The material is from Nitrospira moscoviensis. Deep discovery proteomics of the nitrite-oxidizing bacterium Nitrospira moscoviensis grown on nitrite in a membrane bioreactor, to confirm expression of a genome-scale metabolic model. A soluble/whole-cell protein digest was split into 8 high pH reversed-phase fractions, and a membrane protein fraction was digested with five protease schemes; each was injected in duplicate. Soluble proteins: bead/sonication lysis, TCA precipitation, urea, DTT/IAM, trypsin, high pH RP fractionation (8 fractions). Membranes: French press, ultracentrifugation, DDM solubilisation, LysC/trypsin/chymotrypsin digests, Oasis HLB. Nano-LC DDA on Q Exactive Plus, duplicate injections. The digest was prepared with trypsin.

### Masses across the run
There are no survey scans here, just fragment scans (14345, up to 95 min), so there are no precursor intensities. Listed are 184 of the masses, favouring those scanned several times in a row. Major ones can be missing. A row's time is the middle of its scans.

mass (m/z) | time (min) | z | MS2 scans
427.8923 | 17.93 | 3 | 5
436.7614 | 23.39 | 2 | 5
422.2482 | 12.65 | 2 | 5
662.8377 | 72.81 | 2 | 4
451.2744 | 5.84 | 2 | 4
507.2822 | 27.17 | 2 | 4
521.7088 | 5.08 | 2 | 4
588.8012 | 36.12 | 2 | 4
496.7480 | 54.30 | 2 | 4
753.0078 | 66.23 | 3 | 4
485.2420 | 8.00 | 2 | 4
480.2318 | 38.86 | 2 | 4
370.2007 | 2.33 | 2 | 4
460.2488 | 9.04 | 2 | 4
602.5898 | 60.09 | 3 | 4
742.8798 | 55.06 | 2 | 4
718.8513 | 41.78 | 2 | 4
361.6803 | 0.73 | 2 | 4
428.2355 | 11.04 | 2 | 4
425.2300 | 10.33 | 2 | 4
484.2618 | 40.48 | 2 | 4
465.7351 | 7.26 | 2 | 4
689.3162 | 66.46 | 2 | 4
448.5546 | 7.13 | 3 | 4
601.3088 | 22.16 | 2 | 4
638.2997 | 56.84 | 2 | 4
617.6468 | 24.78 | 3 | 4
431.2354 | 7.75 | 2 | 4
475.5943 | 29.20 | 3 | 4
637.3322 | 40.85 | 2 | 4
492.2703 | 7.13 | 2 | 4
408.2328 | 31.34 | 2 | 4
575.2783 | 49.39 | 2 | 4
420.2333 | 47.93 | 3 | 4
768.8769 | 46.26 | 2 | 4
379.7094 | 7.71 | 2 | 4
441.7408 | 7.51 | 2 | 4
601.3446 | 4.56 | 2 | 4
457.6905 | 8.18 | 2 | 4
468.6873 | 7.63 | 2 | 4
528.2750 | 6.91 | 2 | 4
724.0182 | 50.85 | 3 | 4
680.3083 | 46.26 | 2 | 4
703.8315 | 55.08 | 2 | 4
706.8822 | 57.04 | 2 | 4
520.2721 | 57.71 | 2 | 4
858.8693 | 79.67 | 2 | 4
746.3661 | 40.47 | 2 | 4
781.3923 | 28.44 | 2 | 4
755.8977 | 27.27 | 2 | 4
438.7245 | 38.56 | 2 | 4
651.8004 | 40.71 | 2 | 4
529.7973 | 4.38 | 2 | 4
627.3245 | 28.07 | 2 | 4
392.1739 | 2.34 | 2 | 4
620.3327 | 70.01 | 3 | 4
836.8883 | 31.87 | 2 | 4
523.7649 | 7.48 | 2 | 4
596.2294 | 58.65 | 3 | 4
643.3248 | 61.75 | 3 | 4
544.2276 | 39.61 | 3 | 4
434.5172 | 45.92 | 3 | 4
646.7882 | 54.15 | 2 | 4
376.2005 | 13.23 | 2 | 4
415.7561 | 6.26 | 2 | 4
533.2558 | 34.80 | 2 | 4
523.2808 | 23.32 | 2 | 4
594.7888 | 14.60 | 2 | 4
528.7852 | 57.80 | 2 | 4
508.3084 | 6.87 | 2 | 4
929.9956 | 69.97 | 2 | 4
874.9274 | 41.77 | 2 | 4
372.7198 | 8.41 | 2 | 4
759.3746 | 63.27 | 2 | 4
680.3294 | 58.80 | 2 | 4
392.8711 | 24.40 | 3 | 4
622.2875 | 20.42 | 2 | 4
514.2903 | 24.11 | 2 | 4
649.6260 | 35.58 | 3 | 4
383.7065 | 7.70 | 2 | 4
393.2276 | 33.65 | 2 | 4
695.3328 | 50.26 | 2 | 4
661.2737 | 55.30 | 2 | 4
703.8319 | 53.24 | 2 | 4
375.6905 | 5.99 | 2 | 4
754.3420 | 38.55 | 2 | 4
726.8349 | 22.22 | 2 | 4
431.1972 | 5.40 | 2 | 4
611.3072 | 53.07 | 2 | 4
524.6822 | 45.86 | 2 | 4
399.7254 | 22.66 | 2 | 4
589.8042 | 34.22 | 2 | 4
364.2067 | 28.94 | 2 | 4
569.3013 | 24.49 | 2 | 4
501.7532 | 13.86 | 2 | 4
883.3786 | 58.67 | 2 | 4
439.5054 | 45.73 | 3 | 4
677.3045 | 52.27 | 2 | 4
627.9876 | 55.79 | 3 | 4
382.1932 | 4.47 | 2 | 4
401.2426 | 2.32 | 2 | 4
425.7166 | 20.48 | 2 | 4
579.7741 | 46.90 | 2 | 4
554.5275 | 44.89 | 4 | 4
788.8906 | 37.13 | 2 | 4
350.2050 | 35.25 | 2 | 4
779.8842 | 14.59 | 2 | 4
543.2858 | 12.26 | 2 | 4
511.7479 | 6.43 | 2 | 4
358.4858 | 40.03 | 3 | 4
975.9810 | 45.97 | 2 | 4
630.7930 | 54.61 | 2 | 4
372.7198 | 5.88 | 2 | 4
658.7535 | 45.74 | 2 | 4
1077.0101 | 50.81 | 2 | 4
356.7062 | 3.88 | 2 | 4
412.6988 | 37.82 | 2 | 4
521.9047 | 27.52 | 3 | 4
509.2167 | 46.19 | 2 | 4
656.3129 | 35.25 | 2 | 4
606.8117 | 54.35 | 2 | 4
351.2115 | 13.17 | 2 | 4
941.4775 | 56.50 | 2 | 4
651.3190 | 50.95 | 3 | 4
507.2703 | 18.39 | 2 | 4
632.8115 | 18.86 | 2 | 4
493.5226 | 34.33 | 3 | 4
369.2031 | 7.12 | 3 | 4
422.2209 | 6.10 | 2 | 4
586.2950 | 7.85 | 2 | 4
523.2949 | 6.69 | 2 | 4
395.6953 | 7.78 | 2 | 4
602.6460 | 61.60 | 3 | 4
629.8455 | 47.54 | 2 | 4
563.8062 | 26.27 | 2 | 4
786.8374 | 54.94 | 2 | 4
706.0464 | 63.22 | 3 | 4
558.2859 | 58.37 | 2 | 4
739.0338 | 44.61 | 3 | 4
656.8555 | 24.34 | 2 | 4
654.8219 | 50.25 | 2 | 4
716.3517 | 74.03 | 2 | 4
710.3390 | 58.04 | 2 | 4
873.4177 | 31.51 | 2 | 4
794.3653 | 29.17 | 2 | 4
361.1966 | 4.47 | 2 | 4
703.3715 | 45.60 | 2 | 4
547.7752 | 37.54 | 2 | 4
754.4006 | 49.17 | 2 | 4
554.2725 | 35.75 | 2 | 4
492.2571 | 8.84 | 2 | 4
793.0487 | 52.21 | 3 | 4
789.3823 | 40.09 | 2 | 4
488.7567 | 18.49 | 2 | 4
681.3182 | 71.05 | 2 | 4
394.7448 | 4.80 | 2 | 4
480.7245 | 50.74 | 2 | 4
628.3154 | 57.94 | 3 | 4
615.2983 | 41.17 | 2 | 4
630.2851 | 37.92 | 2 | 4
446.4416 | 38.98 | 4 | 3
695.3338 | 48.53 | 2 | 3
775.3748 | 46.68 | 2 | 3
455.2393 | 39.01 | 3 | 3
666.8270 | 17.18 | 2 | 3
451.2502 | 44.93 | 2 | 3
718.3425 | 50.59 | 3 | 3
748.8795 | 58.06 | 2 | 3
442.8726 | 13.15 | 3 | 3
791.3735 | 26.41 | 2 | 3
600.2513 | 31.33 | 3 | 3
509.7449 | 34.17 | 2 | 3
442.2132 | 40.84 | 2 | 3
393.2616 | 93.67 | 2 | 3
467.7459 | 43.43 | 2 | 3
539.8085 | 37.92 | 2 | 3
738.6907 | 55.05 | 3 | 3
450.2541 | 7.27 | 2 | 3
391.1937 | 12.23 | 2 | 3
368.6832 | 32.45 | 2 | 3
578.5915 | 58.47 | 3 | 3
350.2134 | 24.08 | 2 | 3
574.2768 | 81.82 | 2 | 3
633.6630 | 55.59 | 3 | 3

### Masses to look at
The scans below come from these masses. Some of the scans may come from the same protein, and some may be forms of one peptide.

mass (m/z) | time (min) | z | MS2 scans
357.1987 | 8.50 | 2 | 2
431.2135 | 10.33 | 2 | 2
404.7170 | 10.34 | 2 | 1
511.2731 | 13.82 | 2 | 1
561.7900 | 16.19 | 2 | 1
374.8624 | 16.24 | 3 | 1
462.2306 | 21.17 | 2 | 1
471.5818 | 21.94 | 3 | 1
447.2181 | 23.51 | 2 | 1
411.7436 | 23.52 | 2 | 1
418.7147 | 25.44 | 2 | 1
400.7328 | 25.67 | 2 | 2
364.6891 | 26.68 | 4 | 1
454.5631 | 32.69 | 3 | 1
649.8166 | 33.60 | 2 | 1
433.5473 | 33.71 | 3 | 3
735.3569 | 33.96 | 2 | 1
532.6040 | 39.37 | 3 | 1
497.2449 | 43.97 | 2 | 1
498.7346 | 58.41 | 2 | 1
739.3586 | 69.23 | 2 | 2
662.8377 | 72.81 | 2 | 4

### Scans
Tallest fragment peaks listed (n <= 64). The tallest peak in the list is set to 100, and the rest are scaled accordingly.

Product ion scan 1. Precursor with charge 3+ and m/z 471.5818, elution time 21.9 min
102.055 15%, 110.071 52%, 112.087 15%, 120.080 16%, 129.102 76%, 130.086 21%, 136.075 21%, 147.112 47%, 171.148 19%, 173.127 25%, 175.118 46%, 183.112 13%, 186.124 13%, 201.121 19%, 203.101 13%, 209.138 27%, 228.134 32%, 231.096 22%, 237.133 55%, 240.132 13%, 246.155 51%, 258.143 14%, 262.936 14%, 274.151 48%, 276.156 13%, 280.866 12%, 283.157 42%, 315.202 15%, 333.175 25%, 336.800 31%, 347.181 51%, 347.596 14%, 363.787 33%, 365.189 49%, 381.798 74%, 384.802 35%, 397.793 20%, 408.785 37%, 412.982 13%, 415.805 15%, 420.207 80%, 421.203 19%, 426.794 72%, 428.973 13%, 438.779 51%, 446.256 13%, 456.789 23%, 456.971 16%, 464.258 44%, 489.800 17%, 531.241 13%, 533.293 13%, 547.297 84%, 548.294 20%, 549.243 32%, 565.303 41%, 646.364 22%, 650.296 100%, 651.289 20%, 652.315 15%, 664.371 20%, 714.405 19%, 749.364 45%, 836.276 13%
Top hit: HVQVTVVTESGEK
Match confidence: secure, 99%
Protein: Gamma-glutamylcyclotransferase (NITMOv2_1740, A0A0K2GB37)
What each peak is:
650.296 → y6
547.297 → b5-H2O
420.207 → y4
129.102 → y1-H2O
237.133 → b2
110.071 → immonium H
347.181 → b3-H2O
365.189 → b3
274.151 → b5-H2O²⁺
147.112 → y1
749.364 → y7
464.258 → b4
283.157 → b5²⁺
565.303 → b5
228.134 → internal VQ
549.243 → y5
209.138 → a2
333.175 → y3
173.127 → internal VT-CO
231.096 → internal TE
646.364 → b6-H2O
130.086 → y1-NH3
664.371 → b6
201.121 → internal VT
102.055 → immonium E
258.143 → y2-H2O
183.112 → internal VT-H2O
203.101 → internal TE-CO
531.241 → y5-H2O
276.156 → y2

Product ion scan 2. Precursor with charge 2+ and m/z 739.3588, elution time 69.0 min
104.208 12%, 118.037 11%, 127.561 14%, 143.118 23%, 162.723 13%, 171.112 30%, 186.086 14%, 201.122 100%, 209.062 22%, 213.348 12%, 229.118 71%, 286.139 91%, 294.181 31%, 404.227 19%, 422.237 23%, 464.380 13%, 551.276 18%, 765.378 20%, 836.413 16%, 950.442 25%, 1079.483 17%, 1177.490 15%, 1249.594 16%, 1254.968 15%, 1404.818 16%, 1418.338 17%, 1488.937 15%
Top hit: DLGLENADVEQFK
Match confidence: secure, 99%
Protein: HigA2-like helix-turn-helix domain-containing protein (NITMOv2_1662, A0A0K2GB38)
What each peak is:
201.122 → a2
286.139 → b3
229.118 → b2
294.181 → y2
171.112 → internal LG
950.442 → y8
143.118 → internal LG-CO
422.237 → y3
765.378 → y6
404.227 → y3-H2O
551.276 → y4
1079.483 → y9
1249.594 → y11
836.413 → y7
186.086 → internal NA

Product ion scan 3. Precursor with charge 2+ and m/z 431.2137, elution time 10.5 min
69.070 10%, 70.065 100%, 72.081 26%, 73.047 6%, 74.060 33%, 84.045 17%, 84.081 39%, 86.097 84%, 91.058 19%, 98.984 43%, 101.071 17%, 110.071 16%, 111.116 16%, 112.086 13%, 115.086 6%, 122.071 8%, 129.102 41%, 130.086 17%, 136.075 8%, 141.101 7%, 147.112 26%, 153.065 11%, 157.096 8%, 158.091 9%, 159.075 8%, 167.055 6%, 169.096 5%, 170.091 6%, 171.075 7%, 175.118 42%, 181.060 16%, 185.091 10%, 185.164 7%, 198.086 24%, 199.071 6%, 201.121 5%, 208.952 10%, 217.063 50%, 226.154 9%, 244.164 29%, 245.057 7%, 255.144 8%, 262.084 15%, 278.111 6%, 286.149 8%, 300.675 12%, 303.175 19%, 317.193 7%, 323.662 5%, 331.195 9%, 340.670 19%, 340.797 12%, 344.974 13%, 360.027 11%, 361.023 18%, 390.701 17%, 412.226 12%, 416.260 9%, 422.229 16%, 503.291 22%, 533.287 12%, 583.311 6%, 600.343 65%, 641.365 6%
Top hit: M(ox)NPSLQR
Match confidence: secure, 99%
Protein: Uncharacterized protein (NITMOv2_0252, A0A0K2G6U1)
What each peak is:
70.065 → immonium P
86.097 → immonium L/I
600.343 → y5
175.118 → y1
198.086 → b2-CH4SO
503.291 → y4
303.175 → y2
101.071 → immonium Q
84.045 → immonium Q-NH3
262.084 → b2
112.086 → immonium R-NH3
300.675 → y5²⁺
158.091 → y1-NH3
416.260 → y3
286.149 → y2-NH3
245.057 → b2-NH3
583.311 → y5-NH3

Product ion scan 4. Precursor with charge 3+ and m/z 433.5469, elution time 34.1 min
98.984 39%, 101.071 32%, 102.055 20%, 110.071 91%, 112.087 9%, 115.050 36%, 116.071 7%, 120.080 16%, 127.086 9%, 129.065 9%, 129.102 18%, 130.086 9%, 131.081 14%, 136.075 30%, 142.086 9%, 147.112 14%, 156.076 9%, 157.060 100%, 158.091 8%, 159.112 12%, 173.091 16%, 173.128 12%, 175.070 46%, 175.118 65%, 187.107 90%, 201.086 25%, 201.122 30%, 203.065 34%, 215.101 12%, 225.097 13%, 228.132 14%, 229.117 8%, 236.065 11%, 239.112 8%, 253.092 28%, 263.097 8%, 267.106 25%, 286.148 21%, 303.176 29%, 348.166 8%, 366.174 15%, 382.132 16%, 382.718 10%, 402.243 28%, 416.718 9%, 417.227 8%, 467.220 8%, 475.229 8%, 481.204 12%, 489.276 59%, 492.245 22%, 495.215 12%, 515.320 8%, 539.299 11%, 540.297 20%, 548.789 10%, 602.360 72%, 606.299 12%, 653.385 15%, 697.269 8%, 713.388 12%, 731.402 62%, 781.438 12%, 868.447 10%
Top hit: SDLDHELSVQR
Match confidence: secure, 99%
Protein: Uncharacterized protein (NITMOv2_0252, A0A0K2G6U1)
What each peak is:
110.071 → immonium H
187.107 → internal SV
602.360 → y5
175.118 → y1
731.402 → y6
489.276 → y4
175.070 → a2
203.065 → b2
101.071 → immonium Q
201.122 → internal LS
303.176 → y2
253.092 → internal DH
402.243 → y3
267.106 → internal HE
492.245 → y8²⁺
286.148 → y2-NH3
102.055 → immonium E
382.132 → internal DHE
366.174 → internal LDH
228.132 → internal VQ
225.097 → internal DH-CO
159.112 → internal SV-CO
606.299 → y10²⁺
495.215 → internal LDHE
713.388 → y6-H2O
173.128 → internal LS-CO
481.204 → internal DLDH
548.789 → y9²⁺
112.087 → immonium R-NH3
467.220 → internal HELS
158.091 → y1-NH3
229.117 → internal DL
697.269 → b6
239.112 → internal HE-CO

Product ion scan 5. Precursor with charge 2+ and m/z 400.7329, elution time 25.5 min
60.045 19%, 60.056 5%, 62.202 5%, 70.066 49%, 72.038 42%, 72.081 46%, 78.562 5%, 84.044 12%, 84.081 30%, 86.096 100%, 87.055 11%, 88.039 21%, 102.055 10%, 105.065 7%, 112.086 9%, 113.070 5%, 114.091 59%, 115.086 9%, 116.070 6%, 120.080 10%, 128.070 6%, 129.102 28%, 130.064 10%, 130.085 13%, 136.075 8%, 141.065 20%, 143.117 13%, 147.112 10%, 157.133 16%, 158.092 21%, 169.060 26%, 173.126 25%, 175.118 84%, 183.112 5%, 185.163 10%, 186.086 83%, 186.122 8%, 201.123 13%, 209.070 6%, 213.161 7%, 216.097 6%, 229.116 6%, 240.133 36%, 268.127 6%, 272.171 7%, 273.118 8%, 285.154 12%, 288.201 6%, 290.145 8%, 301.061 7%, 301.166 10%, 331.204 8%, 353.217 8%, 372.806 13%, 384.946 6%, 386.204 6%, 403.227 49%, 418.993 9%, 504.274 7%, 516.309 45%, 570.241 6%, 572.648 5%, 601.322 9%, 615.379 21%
Top hit: ANVLLDR
Match confidence: secure, 99%
Protein: Large ribosomal subunit protein bL20 (rplT, A0A0K2G7B9)
What each peak is:
86.096 → immonium L/I
175.118 → y1
186.086 → b2
403.227 → y3
72.081 → immonium V
516.309 → y4
169.060 → b2-NH3
158.092 → a2
615.379 → y5
88.039 → immonium D
201.123 → internal LD-CO
285.154 → b3
87.055 → immonium N
185.163 → internal VL-CO
112.086 → immonium R-NH3
273.118 → y2-NH3
290.145 → y2
213.161 → internal VL
268.127 → b3-NH3
386.204 → y3-NH3
229.116 → internal LD

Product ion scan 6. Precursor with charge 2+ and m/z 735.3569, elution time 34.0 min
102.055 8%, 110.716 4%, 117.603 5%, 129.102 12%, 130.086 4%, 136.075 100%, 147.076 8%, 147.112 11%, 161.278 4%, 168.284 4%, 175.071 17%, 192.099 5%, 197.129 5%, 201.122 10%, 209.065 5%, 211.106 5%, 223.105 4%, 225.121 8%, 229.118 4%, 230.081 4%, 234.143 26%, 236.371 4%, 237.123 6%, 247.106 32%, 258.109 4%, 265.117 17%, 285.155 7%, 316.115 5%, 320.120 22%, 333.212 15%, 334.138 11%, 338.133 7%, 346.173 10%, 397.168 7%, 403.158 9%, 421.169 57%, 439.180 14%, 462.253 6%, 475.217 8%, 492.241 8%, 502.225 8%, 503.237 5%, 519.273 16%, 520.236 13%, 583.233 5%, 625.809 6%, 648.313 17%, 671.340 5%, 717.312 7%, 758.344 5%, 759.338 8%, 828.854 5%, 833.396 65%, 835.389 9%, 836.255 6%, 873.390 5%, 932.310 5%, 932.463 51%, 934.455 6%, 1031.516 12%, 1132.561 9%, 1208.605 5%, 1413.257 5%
Top hit: SSYTVVGQEGEVSK
Match confidence: secure, 99%
Protein: site-specific DNA-methyltransferase (adenine-specific) (NITMOv2_1889, A0A0K2GBR2)
What each peak is:
136.075 → immonium Y
833.396 → y8
421.169 → b4-H2O
932.463 → y9
247.106 → internal YT-H2O
234.143 → y2
320.120 → b3-H2O
265.117 → internal YT
175.071 → b2
648.313 → y6
519.273 → y5
333.212 → y3
439.180 → b4
520.236 → b5-H2O
129.102 → y1-H2O
147.112 → y1
201.122 → internal TV
147.076 → a2
102.055 → immonium E
338.133 → b3
285.155 → internal VGQ
462.253 → y4
237.123 → internal YT-CO
211.106 → internal EV-H2O
258.109 → internal QE
229.118 → internal EV
130.086 → y1-NH3

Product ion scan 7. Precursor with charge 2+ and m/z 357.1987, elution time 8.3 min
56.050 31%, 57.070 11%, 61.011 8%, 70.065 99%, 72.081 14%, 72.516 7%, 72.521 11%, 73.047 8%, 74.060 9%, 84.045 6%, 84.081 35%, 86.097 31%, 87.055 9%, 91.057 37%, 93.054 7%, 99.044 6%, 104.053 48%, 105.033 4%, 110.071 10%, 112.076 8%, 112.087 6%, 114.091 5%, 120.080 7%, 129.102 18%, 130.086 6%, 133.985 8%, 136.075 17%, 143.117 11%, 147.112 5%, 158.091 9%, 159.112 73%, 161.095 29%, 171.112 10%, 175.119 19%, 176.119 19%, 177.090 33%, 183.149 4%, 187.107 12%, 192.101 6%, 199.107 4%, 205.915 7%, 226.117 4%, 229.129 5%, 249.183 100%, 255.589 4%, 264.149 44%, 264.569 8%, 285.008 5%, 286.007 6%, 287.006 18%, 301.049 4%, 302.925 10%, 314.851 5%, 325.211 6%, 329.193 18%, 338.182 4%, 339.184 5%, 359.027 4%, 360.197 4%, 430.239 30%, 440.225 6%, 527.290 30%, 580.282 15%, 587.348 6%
Top hit: SVPTGPR
Match confidence: probable, 85%
Protein: Porphobilinogen deaminase (hemC, A0A0K2GB73)
What each peak is:
70.065 → immonium P
159.112 → a2
264.149 → y5²⁺
527.290 → y5
430.239 → y4
175.119 → y1
329.193 → y3
72.081 → immonium V
187.107 → b2
74.060 → immonium T
158.091 → y1-NH3
112.087 → immonium R-NH3

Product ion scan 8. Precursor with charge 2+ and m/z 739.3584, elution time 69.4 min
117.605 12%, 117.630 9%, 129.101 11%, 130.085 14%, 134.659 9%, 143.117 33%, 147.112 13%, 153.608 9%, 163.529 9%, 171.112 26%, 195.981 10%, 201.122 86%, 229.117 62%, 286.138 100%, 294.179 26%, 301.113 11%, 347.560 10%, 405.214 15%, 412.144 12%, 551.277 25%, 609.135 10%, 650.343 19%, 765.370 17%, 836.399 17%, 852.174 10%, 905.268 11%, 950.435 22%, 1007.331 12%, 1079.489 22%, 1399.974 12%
Same precursor as scan 2 and at about the same time. Recurring here: that scan's b2, b3, y2, y4, y6, y7, y8 and y9.
Top hit: DLGLENADVEQFK
Match confidence: secure, 99%
Protein: HigA2-like helix-turn-helix domain-containing protein (NITMOv2_1662, A0A0K2GB38)
What each peak is:
286.138 → b3
201.122 → a2
229.117 → b2
143.117 → internal LG-CO
171.112 → internal LG
294.179 → y2
551.277 → y4
1079.489 → y9
950.435 → y8
650.343 → y5
765.370 → y6
836.399 → y7
405.214 → y3-NH3
130.085 → y1-NH3
147.112 → y1
301.113 → internal NAD
129.101 → y1-H2O

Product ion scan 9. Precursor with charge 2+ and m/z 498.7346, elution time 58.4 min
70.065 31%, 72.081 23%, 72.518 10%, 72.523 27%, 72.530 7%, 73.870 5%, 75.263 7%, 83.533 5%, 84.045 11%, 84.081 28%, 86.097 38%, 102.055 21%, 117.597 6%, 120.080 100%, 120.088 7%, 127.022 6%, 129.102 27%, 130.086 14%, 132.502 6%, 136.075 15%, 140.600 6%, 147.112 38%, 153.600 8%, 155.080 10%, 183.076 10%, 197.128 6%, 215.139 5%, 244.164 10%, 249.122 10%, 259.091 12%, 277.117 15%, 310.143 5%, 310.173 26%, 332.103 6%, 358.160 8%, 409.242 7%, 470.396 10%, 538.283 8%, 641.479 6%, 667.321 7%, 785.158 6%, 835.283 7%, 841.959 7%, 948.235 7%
Top hit: (pyro)-QAFEEVYK
Match confidence: secure, 99%
Protein: Putative Proteasome, alpha subunit (NITMOv2_0804, A0A0K2G8P9)
What each peak is:
120.080 → immonium F
147.112 → y1
84.081 → immonium K-NH3
129.102 → y1-H2O
310.173 → y2
72.081 → immonium V
102.055 → immonium E
277.117 → internal FE
136.075 → immonium Y
130.086 → y1-NH3
259.091 → internal EE
84.045 → a1
155.080 → a2
249.122 → internal FE-CO
183.076 → b2
358.160 → internal EEV
538.283 → y4
667.321 → y5
409.242 → y3

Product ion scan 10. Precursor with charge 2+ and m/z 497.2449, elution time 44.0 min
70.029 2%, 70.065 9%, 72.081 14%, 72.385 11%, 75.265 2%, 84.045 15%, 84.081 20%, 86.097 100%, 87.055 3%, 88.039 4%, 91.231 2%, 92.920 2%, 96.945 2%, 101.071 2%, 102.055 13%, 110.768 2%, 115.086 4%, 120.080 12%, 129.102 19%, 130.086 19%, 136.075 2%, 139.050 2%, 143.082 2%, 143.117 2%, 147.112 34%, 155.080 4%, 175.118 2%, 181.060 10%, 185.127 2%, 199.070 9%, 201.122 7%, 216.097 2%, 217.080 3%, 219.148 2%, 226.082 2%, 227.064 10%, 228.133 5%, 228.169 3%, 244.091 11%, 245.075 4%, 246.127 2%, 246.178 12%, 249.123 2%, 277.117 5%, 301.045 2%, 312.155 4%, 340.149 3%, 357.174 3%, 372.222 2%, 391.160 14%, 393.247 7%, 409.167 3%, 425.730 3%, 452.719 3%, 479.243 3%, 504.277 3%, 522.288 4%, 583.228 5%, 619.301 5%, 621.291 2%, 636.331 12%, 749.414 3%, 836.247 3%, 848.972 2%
Top hit: EDLNEFVK
Match confidence: secure, 99%
Protein: site-specific DNA-methyltransferase (adenine-specific) (NITMOv2_1889, A0A0K2GBR2)
What each peak is:
86.097 → immonium L/I
147.112 → y1
84.081 → immonium K-NH3
130.086 → y1-NH3
129.102 → y1-H2O
84.045 → immonium E-H2O
72.081 → immonium V
391.160 → internal NEF
102.055 → a1
636.331 → y5
246.178 → y2
120.080 → immonium F
244.091 → internal NE
227.064 → b2-H2O
393.247 → y3
619.301 → y5-NH3
583.228 → b5-H2O
277.117 → internal EF
228.133 → internal LN
88.039 → immonium D
245.075 → b2
522.288 → y4
749.414 → y6
504.277 → y4-H2O
357.174 → internal LNE
217.080 → a2
228.169 → y2-H2O
87.055 → immonium N
340.149 → b3-H2O
249.123 → internal EF-CO
216.097 → internal NE-CO
226.082 → internal NE-H2O

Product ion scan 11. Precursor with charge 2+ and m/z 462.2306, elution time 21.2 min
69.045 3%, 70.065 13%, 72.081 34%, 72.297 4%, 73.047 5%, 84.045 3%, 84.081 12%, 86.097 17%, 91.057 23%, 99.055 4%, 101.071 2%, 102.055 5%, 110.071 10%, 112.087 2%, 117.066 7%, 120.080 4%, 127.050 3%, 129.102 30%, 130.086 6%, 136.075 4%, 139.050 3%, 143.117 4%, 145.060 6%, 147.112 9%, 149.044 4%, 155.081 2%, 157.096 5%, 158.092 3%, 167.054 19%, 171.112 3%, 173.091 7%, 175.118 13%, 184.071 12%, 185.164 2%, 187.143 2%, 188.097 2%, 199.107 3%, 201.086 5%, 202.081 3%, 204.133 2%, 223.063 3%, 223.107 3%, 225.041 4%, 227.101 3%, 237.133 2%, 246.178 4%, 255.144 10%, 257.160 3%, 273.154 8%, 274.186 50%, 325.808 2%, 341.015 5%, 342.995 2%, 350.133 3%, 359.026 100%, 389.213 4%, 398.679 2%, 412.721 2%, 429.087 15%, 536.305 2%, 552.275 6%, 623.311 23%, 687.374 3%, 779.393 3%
Top hit: GSGVAYDVR
Match confidence: secure, 99%
Protein: NADH-quinone oxidoreductase, subunits C and D (nuoCD, A0A0K2G8R0)
What each peak is:
274.186 → y2
72.081 → immonium V
623.311 → y5
175.118 → y1
184.071 → b3-H2O
117.066 → a2
552.275 → y4
145.060 → b2
136.075 → immonium Y
389.213 → y3
127.050 → b2-H2O
779.393 → y7
257.160 → y2-NH3
202.081 → b3
158.092 → y1-NH3
350.133 → internal AYD
112.087 → immonium R-NH3

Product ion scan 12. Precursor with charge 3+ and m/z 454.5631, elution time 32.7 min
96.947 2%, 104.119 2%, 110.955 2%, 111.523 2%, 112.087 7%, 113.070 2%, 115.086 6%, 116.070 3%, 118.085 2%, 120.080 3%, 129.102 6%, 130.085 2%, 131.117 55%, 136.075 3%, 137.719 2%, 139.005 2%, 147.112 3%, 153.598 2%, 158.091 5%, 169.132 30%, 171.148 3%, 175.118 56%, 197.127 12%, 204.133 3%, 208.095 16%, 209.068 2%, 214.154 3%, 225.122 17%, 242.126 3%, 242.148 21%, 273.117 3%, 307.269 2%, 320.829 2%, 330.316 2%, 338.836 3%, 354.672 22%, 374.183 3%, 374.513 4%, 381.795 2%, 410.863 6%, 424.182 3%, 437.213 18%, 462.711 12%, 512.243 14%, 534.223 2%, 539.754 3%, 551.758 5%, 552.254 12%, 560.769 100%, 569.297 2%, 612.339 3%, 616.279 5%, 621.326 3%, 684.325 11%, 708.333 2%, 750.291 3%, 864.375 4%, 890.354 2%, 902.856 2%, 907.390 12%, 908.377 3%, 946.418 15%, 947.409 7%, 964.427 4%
Top hit: LQPVTDRDFDR
Match confidence: secure, 99%
Protein: Thioredoxin (trxA, A0A0K2GAY8)
What each peak is:
560.769 → y9²⁺
175.118 → y1
169.132 → internal PV-CO
354.672 → y5²⁺
242.148 → b2
437.213 → y3
225.122 → b2-NH3
512.243 → y8²⁺
462.711 → y7²⁺
552.254 → y9-NH3²⁺
907.390 → y7-NH3
197.127 → internal PV
684.325 → internal PVTDRD
112.087 → immonium R-NH3
616.279 → y10-NH3²⁺
158.091 → y1-NH3
374.183 → y9³⁺
120.080 → immonium F
214.154 → a2
273.117 → y2-NH3
708.333 → y5
534.223 → y4-H2O
569.297 → internal PVTDR

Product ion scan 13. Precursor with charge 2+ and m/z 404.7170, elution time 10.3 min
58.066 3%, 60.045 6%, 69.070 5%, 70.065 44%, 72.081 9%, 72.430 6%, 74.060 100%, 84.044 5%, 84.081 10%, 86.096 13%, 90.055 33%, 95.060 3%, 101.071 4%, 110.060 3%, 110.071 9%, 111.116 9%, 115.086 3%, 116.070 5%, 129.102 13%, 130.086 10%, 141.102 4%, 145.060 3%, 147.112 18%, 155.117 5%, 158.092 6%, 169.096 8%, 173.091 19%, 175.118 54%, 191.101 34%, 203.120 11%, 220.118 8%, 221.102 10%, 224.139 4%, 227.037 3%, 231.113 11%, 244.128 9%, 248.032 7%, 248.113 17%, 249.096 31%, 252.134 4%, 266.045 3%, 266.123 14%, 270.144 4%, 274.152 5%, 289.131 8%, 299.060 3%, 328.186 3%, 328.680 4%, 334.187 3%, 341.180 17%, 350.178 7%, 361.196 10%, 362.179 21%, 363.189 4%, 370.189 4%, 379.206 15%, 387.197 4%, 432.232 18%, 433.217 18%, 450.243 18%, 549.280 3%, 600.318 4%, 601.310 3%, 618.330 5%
Top hit: QHLAPATA
Match confidence: secure, 99%
Protein: Large ribosomal subunit protein bL20 (rplT, A0A0K2G7B9)
What each peak is:
74.060 → immonium T
70.065 → immonium P
191.101 → y2
90.055 → y1
249.096 → b2-NH3
362.179 → b3-NH3
173.091 → y2-H2O
432.232 → b4-H2O
433.217 → b4-NH3
450.243 → b4
341.180 → y4-H2O
248.113 → b2-H2O
379.206 → b3
266.123 → b2
86.096 → immonium L/I
361.196 → b3-H2O
244.128 → y3-H2O
110.071 → immonium H
169.096 → internal AP
618.330 → b6
84.044 → immonium Q-NH3
274.152 → b5²⁺
600.318 → b6-H2O
270.144 → internal PAT
252.134 → internal PAT-H2O
141.102 → internal AP-CO
101.071 → a1
601.310 → b6-NH3

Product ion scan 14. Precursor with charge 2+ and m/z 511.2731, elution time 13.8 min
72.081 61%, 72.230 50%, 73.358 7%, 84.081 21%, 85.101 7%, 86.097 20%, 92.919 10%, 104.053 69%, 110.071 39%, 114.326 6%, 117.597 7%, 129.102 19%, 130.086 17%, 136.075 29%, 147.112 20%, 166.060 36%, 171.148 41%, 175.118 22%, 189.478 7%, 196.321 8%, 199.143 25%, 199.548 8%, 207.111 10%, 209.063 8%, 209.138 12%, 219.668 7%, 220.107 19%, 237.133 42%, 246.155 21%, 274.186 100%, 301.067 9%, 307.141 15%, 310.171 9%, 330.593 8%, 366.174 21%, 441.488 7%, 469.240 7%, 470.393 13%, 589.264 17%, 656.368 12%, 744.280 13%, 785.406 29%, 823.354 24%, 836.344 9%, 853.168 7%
Top hit: VHEVAPDVR
Match confidence: secure, 99%
Protein: Porphobilinogen deaminase (hemC, A0A0K2GB73)
What each peak is:
274.186 → y2
72.081 → immonium V
237.133 → b2
110.071 → immonium H
785.406 → y7
175.118 → y1
366.174 → b3
209.138 → a2
656.368 → y6
469.240 → y4-NH3

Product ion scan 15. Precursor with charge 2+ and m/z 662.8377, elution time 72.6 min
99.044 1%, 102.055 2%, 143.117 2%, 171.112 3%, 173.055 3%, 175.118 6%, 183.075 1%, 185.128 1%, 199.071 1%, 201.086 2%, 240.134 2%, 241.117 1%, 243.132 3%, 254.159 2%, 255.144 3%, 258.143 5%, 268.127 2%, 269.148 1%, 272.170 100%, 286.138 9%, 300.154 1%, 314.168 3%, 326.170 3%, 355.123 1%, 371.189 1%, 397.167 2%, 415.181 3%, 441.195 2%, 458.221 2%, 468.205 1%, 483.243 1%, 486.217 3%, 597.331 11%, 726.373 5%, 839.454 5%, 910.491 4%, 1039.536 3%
Top hit: DGLEALEPLDPR
Match confidence: secure, 99%
Protein: Putative Deoxyhypusine synthase (NITMOv2_4302, A0A0K2GII3)
What each peak is:
272.170 → y2
597.331 → y5
286.138 → b3
175.118 → y1
726.373 → y6
258.143 → a3
839.454 → y7
910.491 → y8
243.132 → internal LE
255.144 → y2-NH3
486.217 → b5
314.168 → internal LEA
171.112 → internal GL
326.170 → internal PLD
415.181 → b4
173.055 → b2
1039.536 → y9
201.086 → internal EA
143.117 → internal GL-CO
458.221 → a5
397.167 → b4-H2O
254.159 → y2-H2O
102.055 → immonium E
268.127 → b3-H2O
468.205 → b5-H2O
185.128 → internal AL
300.154 → internal GLE
183.075 → internal EA-H2O
371.189 → internal GLEA

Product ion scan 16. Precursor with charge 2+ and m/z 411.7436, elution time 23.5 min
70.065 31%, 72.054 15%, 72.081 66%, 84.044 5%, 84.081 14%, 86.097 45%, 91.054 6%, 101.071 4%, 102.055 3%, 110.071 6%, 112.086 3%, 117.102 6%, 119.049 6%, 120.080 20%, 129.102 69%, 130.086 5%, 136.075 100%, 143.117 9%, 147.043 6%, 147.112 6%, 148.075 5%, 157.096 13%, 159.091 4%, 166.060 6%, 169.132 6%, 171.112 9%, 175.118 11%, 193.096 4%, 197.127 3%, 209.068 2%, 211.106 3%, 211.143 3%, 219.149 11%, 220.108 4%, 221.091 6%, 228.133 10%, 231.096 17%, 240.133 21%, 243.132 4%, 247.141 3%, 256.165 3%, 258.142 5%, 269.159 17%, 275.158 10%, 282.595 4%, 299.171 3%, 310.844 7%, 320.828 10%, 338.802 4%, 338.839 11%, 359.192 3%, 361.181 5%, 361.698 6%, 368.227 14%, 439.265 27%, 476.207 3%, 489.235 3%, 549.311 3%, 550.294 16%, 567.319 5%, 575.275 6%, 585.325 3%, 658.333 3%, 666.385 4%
Top hit: unknown

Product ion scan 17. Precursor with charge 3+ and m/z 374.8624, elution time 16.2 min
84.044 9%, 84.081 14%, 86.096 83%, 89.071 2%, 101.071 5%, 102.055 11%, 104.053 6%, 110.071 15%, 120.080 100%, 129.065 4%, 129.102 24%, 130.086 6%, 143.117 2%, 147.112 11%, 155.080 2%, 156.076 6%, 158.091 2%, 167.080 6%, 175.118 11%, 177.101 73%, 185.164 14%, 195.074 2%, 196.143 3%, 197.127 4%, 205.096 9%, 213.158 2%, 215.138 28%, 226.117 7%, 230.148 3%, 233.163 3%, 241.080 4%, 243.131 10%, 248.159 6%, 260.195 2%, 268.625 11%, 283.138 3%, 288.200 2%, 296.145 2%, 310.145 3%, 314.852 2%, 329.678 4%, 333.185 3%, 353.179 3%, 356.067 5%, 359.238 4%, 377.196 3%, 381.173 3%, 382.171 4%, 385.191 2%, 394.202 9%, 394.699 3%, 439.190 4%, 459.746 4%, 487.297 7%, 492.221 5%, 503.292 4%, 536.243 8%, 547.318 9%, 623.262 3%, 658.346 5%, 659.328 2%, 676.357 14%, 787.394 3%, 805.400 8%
Top hit: GFLEEGNKTK
Match confidence: secure, 99%
Protein: Translation initiation factor IF-3 (infC, A0A0K2G714)
What each peak is:
120.080 → immonium F
86.096 → immonium L/I
177.101 → a2
215.138 → internal LE-CO
129.102 → y1-H2O
676.357 → y6
84.081 → immonium K-NH3
102.055 → immonium E
147.112 → y1
243.131 → internal LE
394.202 → y7-H2O²⁺
547.318 → y5
205.096 → b2
84.044 → immonium E-H2O
805.400 → y7
130.086 → y1-NH3
248.159 → y2
658.346 → y6-H2O
329.678 → y6-H2O²⁺
459.746 → y8²⁺
787.394 → y7-H2O
230.148 → y2-H2O
659.328 → y6-NH3

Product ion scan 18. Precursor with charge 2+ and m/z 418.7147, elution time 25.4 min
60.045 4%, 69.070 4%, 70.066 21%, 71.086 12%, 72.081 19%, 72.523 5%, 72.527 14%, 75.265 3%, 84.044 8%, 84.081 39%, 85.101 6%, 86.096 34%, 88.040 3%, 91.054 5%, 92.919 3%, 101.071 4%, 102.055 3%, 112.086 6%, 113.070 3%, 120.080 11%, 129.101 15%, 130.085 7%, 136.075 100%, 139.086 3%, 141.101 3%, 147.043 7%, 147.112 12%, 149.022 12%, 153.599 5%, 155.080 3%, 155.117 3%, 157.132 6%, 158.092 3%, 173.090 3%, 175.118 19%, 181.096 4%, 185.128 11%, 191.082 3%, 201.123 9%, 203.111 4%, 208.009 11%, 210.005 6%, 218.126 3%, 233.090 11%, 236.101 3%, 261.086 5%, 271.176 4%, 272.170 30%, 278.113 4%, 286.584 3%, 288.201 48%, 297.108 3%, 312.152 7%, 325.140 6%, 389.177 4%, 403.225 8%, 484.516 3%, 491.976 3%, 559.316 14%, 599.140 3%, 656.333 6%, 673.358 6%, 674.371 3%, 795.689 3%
Top hit: YNGVDLR
Match confidence: secure, 99%
Protein: Putative ABC-type transport system, ATPase and permease component (NITMOv2_4294, A0A0K2GIB1)
What each peak is:
136.075 → immonium Y
288.201 → y2
86.096 → immonium L/I
175.118 → y1
72.081 → immonium V
559.316 → y5
403.225 → y3
673.358 → y6
656.333 → y6-NH3
112.086 → immonium R-NH3
261.086 → b2-NH3
278.113 → b2
271.176 → y2-NH3
158.092 → y1-NH3
88.040 → immonium D

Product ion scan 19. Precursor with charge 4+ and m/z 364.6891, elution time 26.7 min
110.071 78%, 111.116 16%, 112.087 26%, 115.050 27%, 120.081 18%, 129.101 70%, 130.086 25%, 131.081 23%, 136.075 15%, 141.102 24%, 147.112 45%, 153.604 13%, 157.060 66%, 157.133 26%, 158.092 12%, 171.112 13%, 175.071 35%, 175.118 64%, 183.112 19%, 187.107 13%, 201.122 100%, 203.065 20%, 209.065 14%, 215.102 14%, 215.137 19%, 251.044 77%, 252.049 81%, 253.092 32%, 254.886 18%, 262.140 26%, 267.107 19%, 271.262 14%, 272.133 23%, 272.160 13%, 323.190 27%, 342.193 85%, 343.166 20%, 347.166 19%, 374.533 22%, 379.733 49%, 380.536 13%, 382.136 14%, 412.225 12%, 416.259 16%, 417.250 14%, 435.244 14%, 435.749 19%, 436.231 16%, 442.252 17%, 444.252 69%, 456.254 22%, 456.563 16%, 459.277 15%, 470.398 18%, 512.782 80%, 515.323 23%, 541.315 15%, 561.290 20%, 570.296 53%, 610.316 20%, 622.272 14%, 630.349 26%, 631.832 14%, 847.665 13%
Top hit: SDLDHELSVQRR isolated at M+1
Match confidence: secure, 99%
Protein: Uncharacterized protein (NITMOv2_0252, A0A0K2G6U1)
What each peak is:
342.193 → y8³⁺
512.782 → y8²⁺
110.071 → immonium H
444.252 → y7²⁺
175.118 → y1
570.296 → y9²⁺
379.733 → y6²⁺
175.071 → a2
323.190 → y5²⁺
112.087 → immonium R-NH3
561.290 → y9-H2O²⁺
203.065 → b2
435.749 → y7-H2O²⁺ isotope
442.252 → y3-NH3
456.563 → y11³⁺
541.315 → y4-NH3
459.277 → y3
435.244 → y7-H2O²⁺
382.136 → internal DHE
380.536 → y9³⁺
158.092 → y1-NH3

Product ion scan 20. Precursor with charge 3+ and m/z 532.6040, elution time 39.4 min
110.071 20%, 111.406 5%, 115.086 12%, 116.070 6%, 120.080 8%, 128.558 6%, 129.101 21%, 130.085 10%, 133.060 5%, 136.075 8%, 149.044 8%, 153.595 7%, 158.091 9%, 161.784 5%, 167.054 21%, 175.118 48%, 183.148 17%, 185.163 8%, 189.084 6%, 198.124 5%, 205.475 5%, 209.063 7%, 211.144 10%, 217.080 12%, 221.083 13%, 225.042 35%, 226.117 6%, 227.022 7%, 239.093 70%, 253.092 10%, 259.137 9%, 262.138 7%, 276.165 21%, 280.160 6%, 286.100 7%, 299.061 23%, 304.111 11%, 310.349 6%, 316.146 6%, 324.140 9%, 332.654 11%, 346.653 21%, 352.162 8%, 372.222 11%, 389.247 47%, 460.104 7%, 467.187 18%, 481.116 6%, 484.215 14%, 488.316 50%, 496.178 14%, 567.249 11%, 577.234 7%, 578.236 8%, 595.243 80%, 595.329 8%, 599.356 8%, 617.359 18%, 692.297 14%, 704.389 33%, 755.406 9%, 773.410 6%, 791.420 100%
Top hit: VDHDQPLSSEVLTR
Match confidence: secure, 99%
Protein: Putative Deoxyhypusine synthase (NITMOv2_4302, A0A0K2GII3)
What each peak is:
791.420 → y7
595.243 → b5
488.316 → y4
175.118 → y1
389.247 → y3
704.389 → y6
346.653 → b6²⁺
276.165 → y2
110.071 → immonium H
617.359 → y5
467.187 → b4
183.148 → internal PL-CO
496.178 → internal DHDQ
692.297 → b6
217.080 → internal SE
372.222 → y3-NH3
567.249 → a5
304.111 → internal SSE
211.144 → internal PL
253.092 → internal DH
259.137 → y2-NH3
158.091 → y1-NH3
352.162 → b3
286.100 → internal SSE-H2O
577.234 → b5-H2O
189.084 → internal SE-CO
226.117 → internal QP
773.410 → y7-H2O
316.146 → internal SEV
198.124 → internal QP-CO

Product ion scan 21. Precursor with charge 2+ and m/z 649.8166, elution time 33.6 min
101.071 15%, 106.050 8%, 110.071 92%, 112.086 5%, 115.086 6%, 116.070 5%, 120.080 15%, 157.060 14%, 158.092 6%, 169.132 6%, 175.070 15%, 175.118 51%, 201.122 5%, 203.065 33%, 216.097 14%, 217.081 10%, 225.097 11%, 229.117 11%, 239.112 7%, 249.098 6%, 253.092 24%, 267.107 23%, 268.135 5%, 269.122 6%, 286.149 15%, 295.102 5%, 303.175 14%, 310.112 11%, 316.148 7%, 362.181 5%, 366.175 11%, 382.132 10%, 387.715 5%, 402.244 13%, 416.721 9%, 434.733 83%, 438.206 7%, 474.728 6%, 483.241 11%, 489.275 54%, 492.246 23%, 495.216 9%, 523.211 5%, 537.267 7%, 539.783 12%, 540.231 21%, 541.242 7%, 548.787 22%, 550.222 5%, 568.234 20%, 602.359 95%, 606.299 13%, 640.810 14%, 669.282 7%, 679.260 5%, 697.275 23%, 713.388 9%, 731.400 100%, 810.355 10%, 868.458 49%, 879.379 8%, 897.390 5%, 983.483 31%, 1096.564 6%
Same neutral mass as scan 4, at another charge. Recurring here: scan 4's y2, y3, y4, y5, y6, y8²⁺, y9²⁺ and y10²⁺.
Top hit: SDLDHELSVQR
Match confidence: secure, 99%
Protein: Uncharacterized protein (NITMOv2_0252, A0A0K2G6U1)
What each peak is:
731.400 → y6
602.359 → y5
110.071 → immonium H
434.733 → y7²⁺
489.275 → y4
175.118 → y1
868.458 → y7
203.065 → b2
983.483 → y8
253.092 → internal DH
492.246 → y8²⁺
267.107 → internal HE
697.275 → b6
548.787 → y9²⁺
568.234 → b5
175.070 → a2
101.071 → immonium Q
286.149 → y2-NH3
303.175 → y2
640.810 → p-H2O²⁺
606.299 → y10²⁺
402.244 → y3
539.783 → y9-H2O²⁺
366.175 → internal LDH
483.241 → y8-H2O²⁺
229.117 → internal DL
225.097 → internal DH-CO
382.132 → internal DHE
810.355 → b7
495.216 → internal LDHE
713.388 → y6-H2O
879.379 → b8-H2O
239.112 → internal HE-CO
669.282 → a6
316.148 → b3
158.092 → y1-NH3
1096.564 → y9
249.098 → internal HE-H2O
112.086 → immonium R-NH3
550.222 → b5-H2O
201.122 → internal LS
897.390 → b8
679.260 → b6-H2O

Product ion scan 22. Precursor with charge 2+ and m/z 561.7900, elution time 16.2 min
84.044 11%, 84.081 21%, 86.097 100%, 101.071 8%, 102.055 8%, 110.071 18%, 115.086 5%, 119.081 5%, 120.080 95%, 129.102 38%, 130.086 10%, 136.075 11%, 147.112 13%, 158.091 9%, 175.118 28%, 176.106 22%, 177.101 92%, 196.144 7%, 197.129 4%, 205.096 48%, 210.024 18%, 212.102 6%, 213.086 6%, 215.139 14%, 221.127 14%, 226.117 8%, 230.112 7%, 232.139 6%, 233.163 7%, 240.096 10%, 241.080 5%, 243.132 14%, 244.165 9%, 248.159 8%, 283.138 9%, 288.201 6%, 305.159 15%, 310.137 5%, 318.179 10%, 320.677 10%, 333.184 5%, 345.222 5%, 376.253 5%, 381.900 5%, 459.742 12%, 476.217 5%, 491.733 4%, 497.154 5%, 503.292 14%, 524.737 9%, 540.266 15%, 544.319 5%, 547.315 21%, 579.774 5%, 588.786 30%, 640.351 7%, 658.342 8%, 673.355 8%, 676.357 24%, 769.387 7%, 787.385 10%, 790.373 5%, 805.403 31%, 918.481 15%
The same neutral mass as scan 17, in a different charge state and at about the same time. Recurring here: that scan's b2, y1, y2, y5, y6, y7 and y8²⁺.
Top hit: GFLEEGNKTK
Match confidence: secure, 99%
Protein: Translation initiation factor IF-3 (infC, A0A0K2G714)
What each peak is:
86.097 → immonium L/I
120.080 → immonium F
177.101 → a2
205.096 → b2
129.102 → y1-H2O
805.403 → y7
676.357 → y6
84.081 → immonium K-NH3
547.315 → y5
918.481 → y8
215.139 → internal LE-CO
243.132 → internal LE
147.112 → y1
459.742 → y8²⁺
84.044 → immonium E-H2O
130.086 → y1-NH3
787.385 → y7-H2O
318.179 → b3
658.342 → y6-H2O
102.055 → immonium E
248.159 → y2
376.253 → y3

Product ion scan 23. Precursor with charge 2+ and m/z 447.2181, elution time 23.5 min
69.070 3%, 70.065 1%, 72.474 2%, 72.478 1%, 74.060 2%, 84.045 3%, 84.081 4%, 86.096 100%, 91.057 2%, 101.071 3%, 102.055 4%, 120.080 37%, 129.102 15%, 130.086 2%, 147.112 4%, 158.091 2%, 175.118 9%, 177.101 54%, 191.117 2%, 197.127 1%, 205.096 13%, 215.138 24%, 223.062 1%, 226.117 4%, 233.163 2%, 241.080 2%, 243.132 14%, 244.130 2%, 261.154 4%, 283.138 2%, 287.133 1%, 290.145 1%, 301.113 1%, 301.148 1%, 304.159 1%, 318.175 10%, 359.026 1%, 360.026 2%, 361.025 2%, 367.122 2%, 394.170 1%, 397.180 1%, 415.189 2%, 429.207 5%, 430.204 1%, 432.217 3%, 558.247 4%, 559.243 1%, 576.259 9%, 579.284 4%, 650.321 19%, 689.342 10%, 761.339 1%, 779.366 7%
Against scan 22, this peptide measures about 229.14 Da lighter. Shared peaks include scan 22's b2 and y1. Shifted by that mass: scan 22's y8 to 689.342 (y6 here).
Top hit: GFLEEGNK
Match confidence: secure, 99%
Protein: Translation initiation factor IF-3 (infC, A0A0K2G714)
What each peak is:
86.096 → immonium L/I
177.101 → a2
120.080 → immonium F
215.138 → internal LE-CO
129.102 → y1-H2O
243.132 → internal LE
205.096 → b2
689.342 → y6
576.259 → b5
429.207 → b4-H2O
261.154 → y2
558.247 → b5-H2O
84.081 → immonium K-NH3
102.055 → immonium E
147.112 → y1
84.045 → immonium E-H2O
130.086 → y1-NH3
244.130 → y2-NH3
301.113 → internal EGN
301.148 → y3-NH3

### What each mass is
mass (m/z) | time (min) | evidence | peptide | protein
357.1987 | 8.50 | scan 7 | SVPTGPR | hemC
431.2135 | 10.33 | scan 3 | M(ox)NPSLQR | Uncharacterized protein (A0A0K2G6U1)
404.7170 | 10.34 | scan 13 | QHLAPATA | rplT
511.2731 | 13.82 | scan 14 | VHEVAPDVR | hemC
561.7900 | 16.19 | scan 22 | GFLEEGNKTK | infC
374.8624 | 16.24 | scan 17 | GFLEEGNKTK | infC
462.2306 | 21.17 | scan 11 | GSGVAYDVR | nuoCD
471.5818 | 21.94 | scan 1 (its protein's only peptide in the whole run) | HVQVTVVTESGEK | Gamma-glutamylcyclotransferase (A0A0K2GB37) (rests on one peptide)
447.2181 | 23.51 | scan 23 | GFLEEGNK | infC
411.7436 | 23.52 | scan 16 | unlabelled | -
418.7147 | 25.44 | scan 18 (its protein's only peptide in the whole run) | YNGVDLR | Putative ABC-type transport system, ATPase and permease component (A0A0K2GIB1) (rests on one peptide)
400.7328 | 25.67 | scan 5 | ANVLLDR | rplT
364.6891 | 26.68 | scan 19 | SDLDHELSVQRR isolated at M+1 | Uncharacterized protein (A0A0K2G6U1)
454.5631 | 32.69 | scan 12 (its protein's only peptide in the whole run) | LQPVTDRDFDR | trxA (rests on one peptide)
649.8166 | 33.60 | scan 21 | SDLDHELSVQR | Uncharacterized protein (A0A0K2G6U1)
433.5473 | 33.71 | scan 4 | SDLDHELSVQR | Uncharacterized protein (A0A0K2G6U1)
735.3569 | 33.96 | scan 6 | SSYTVVGQEGEVSK | site-specific DNA-methyltransferase (adenine-specific) (A0A0K2GBR2)
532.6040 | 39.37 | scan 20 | VDHDQPLSSEVLTR | Putative Deoxyhypusine synthase (A0A0K2GII3)
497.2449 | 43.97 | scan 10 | EDLNEFVK | site-specific DNA-methyltransferase (adenine-specific) (A0A0K2GBR2)
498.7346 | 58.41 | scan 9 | (pyro)-QAFEEVYK | Putative Proteasome, alpha subunit (A0A0K2G8P9)
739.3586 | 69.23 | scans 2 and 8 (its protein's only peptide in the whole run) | DLGLENADVEQFK | HigA2-like helix-turn-helix domain-containing protein (A0A0K2GB38) (rests on one peptide)
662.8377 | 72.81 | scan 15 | DGLEALEPLDPR | Putative Deoxyhypusine synthase (A0A0K2GII3)

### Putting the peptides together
- Scans 3, 4, 19 and 21: 3 peptides of Uncharacterized protein (NITMOv2_0252, A0A0K2G6U1). These scans cover residues 1-7 and 75-86 of its 122 residues.
- Scans 5 and 13: 2 peptides of Large ribosomal subunit protein bL20 (rplT, A0A0K2G7B9). These scans cover residues 86-92 and 115-122 of its 122 residues.
- Scans 6 and 10: 2 peptides of site-specific DNA-methyltransferase (adenine-specific) (NITMOv2_1889, A0A0K2GBR2). These scans cover residues 268-281 and 402-409 of its 501 residues.
- Scans 7 and 14: 2 peptides of Porphobilinogen deaminase (hemC, A0A0K2GB73). These scans cover residues 2-8 and 32-40 of its 315 residues.
- Scans 15 and 20: 2 peptides of Putative Deoxyhypusine synthase (NITMOv2_4302, A0A0K2GII3). These scans cover residues 12-23 and 155-168 of its 368 residues.
- Scans 17, 22 and 23: 2 peptides of Translation initiation factor IF-3 (infC, A0A0K2G714). These scans cover residues 102-111 of its 163 residues.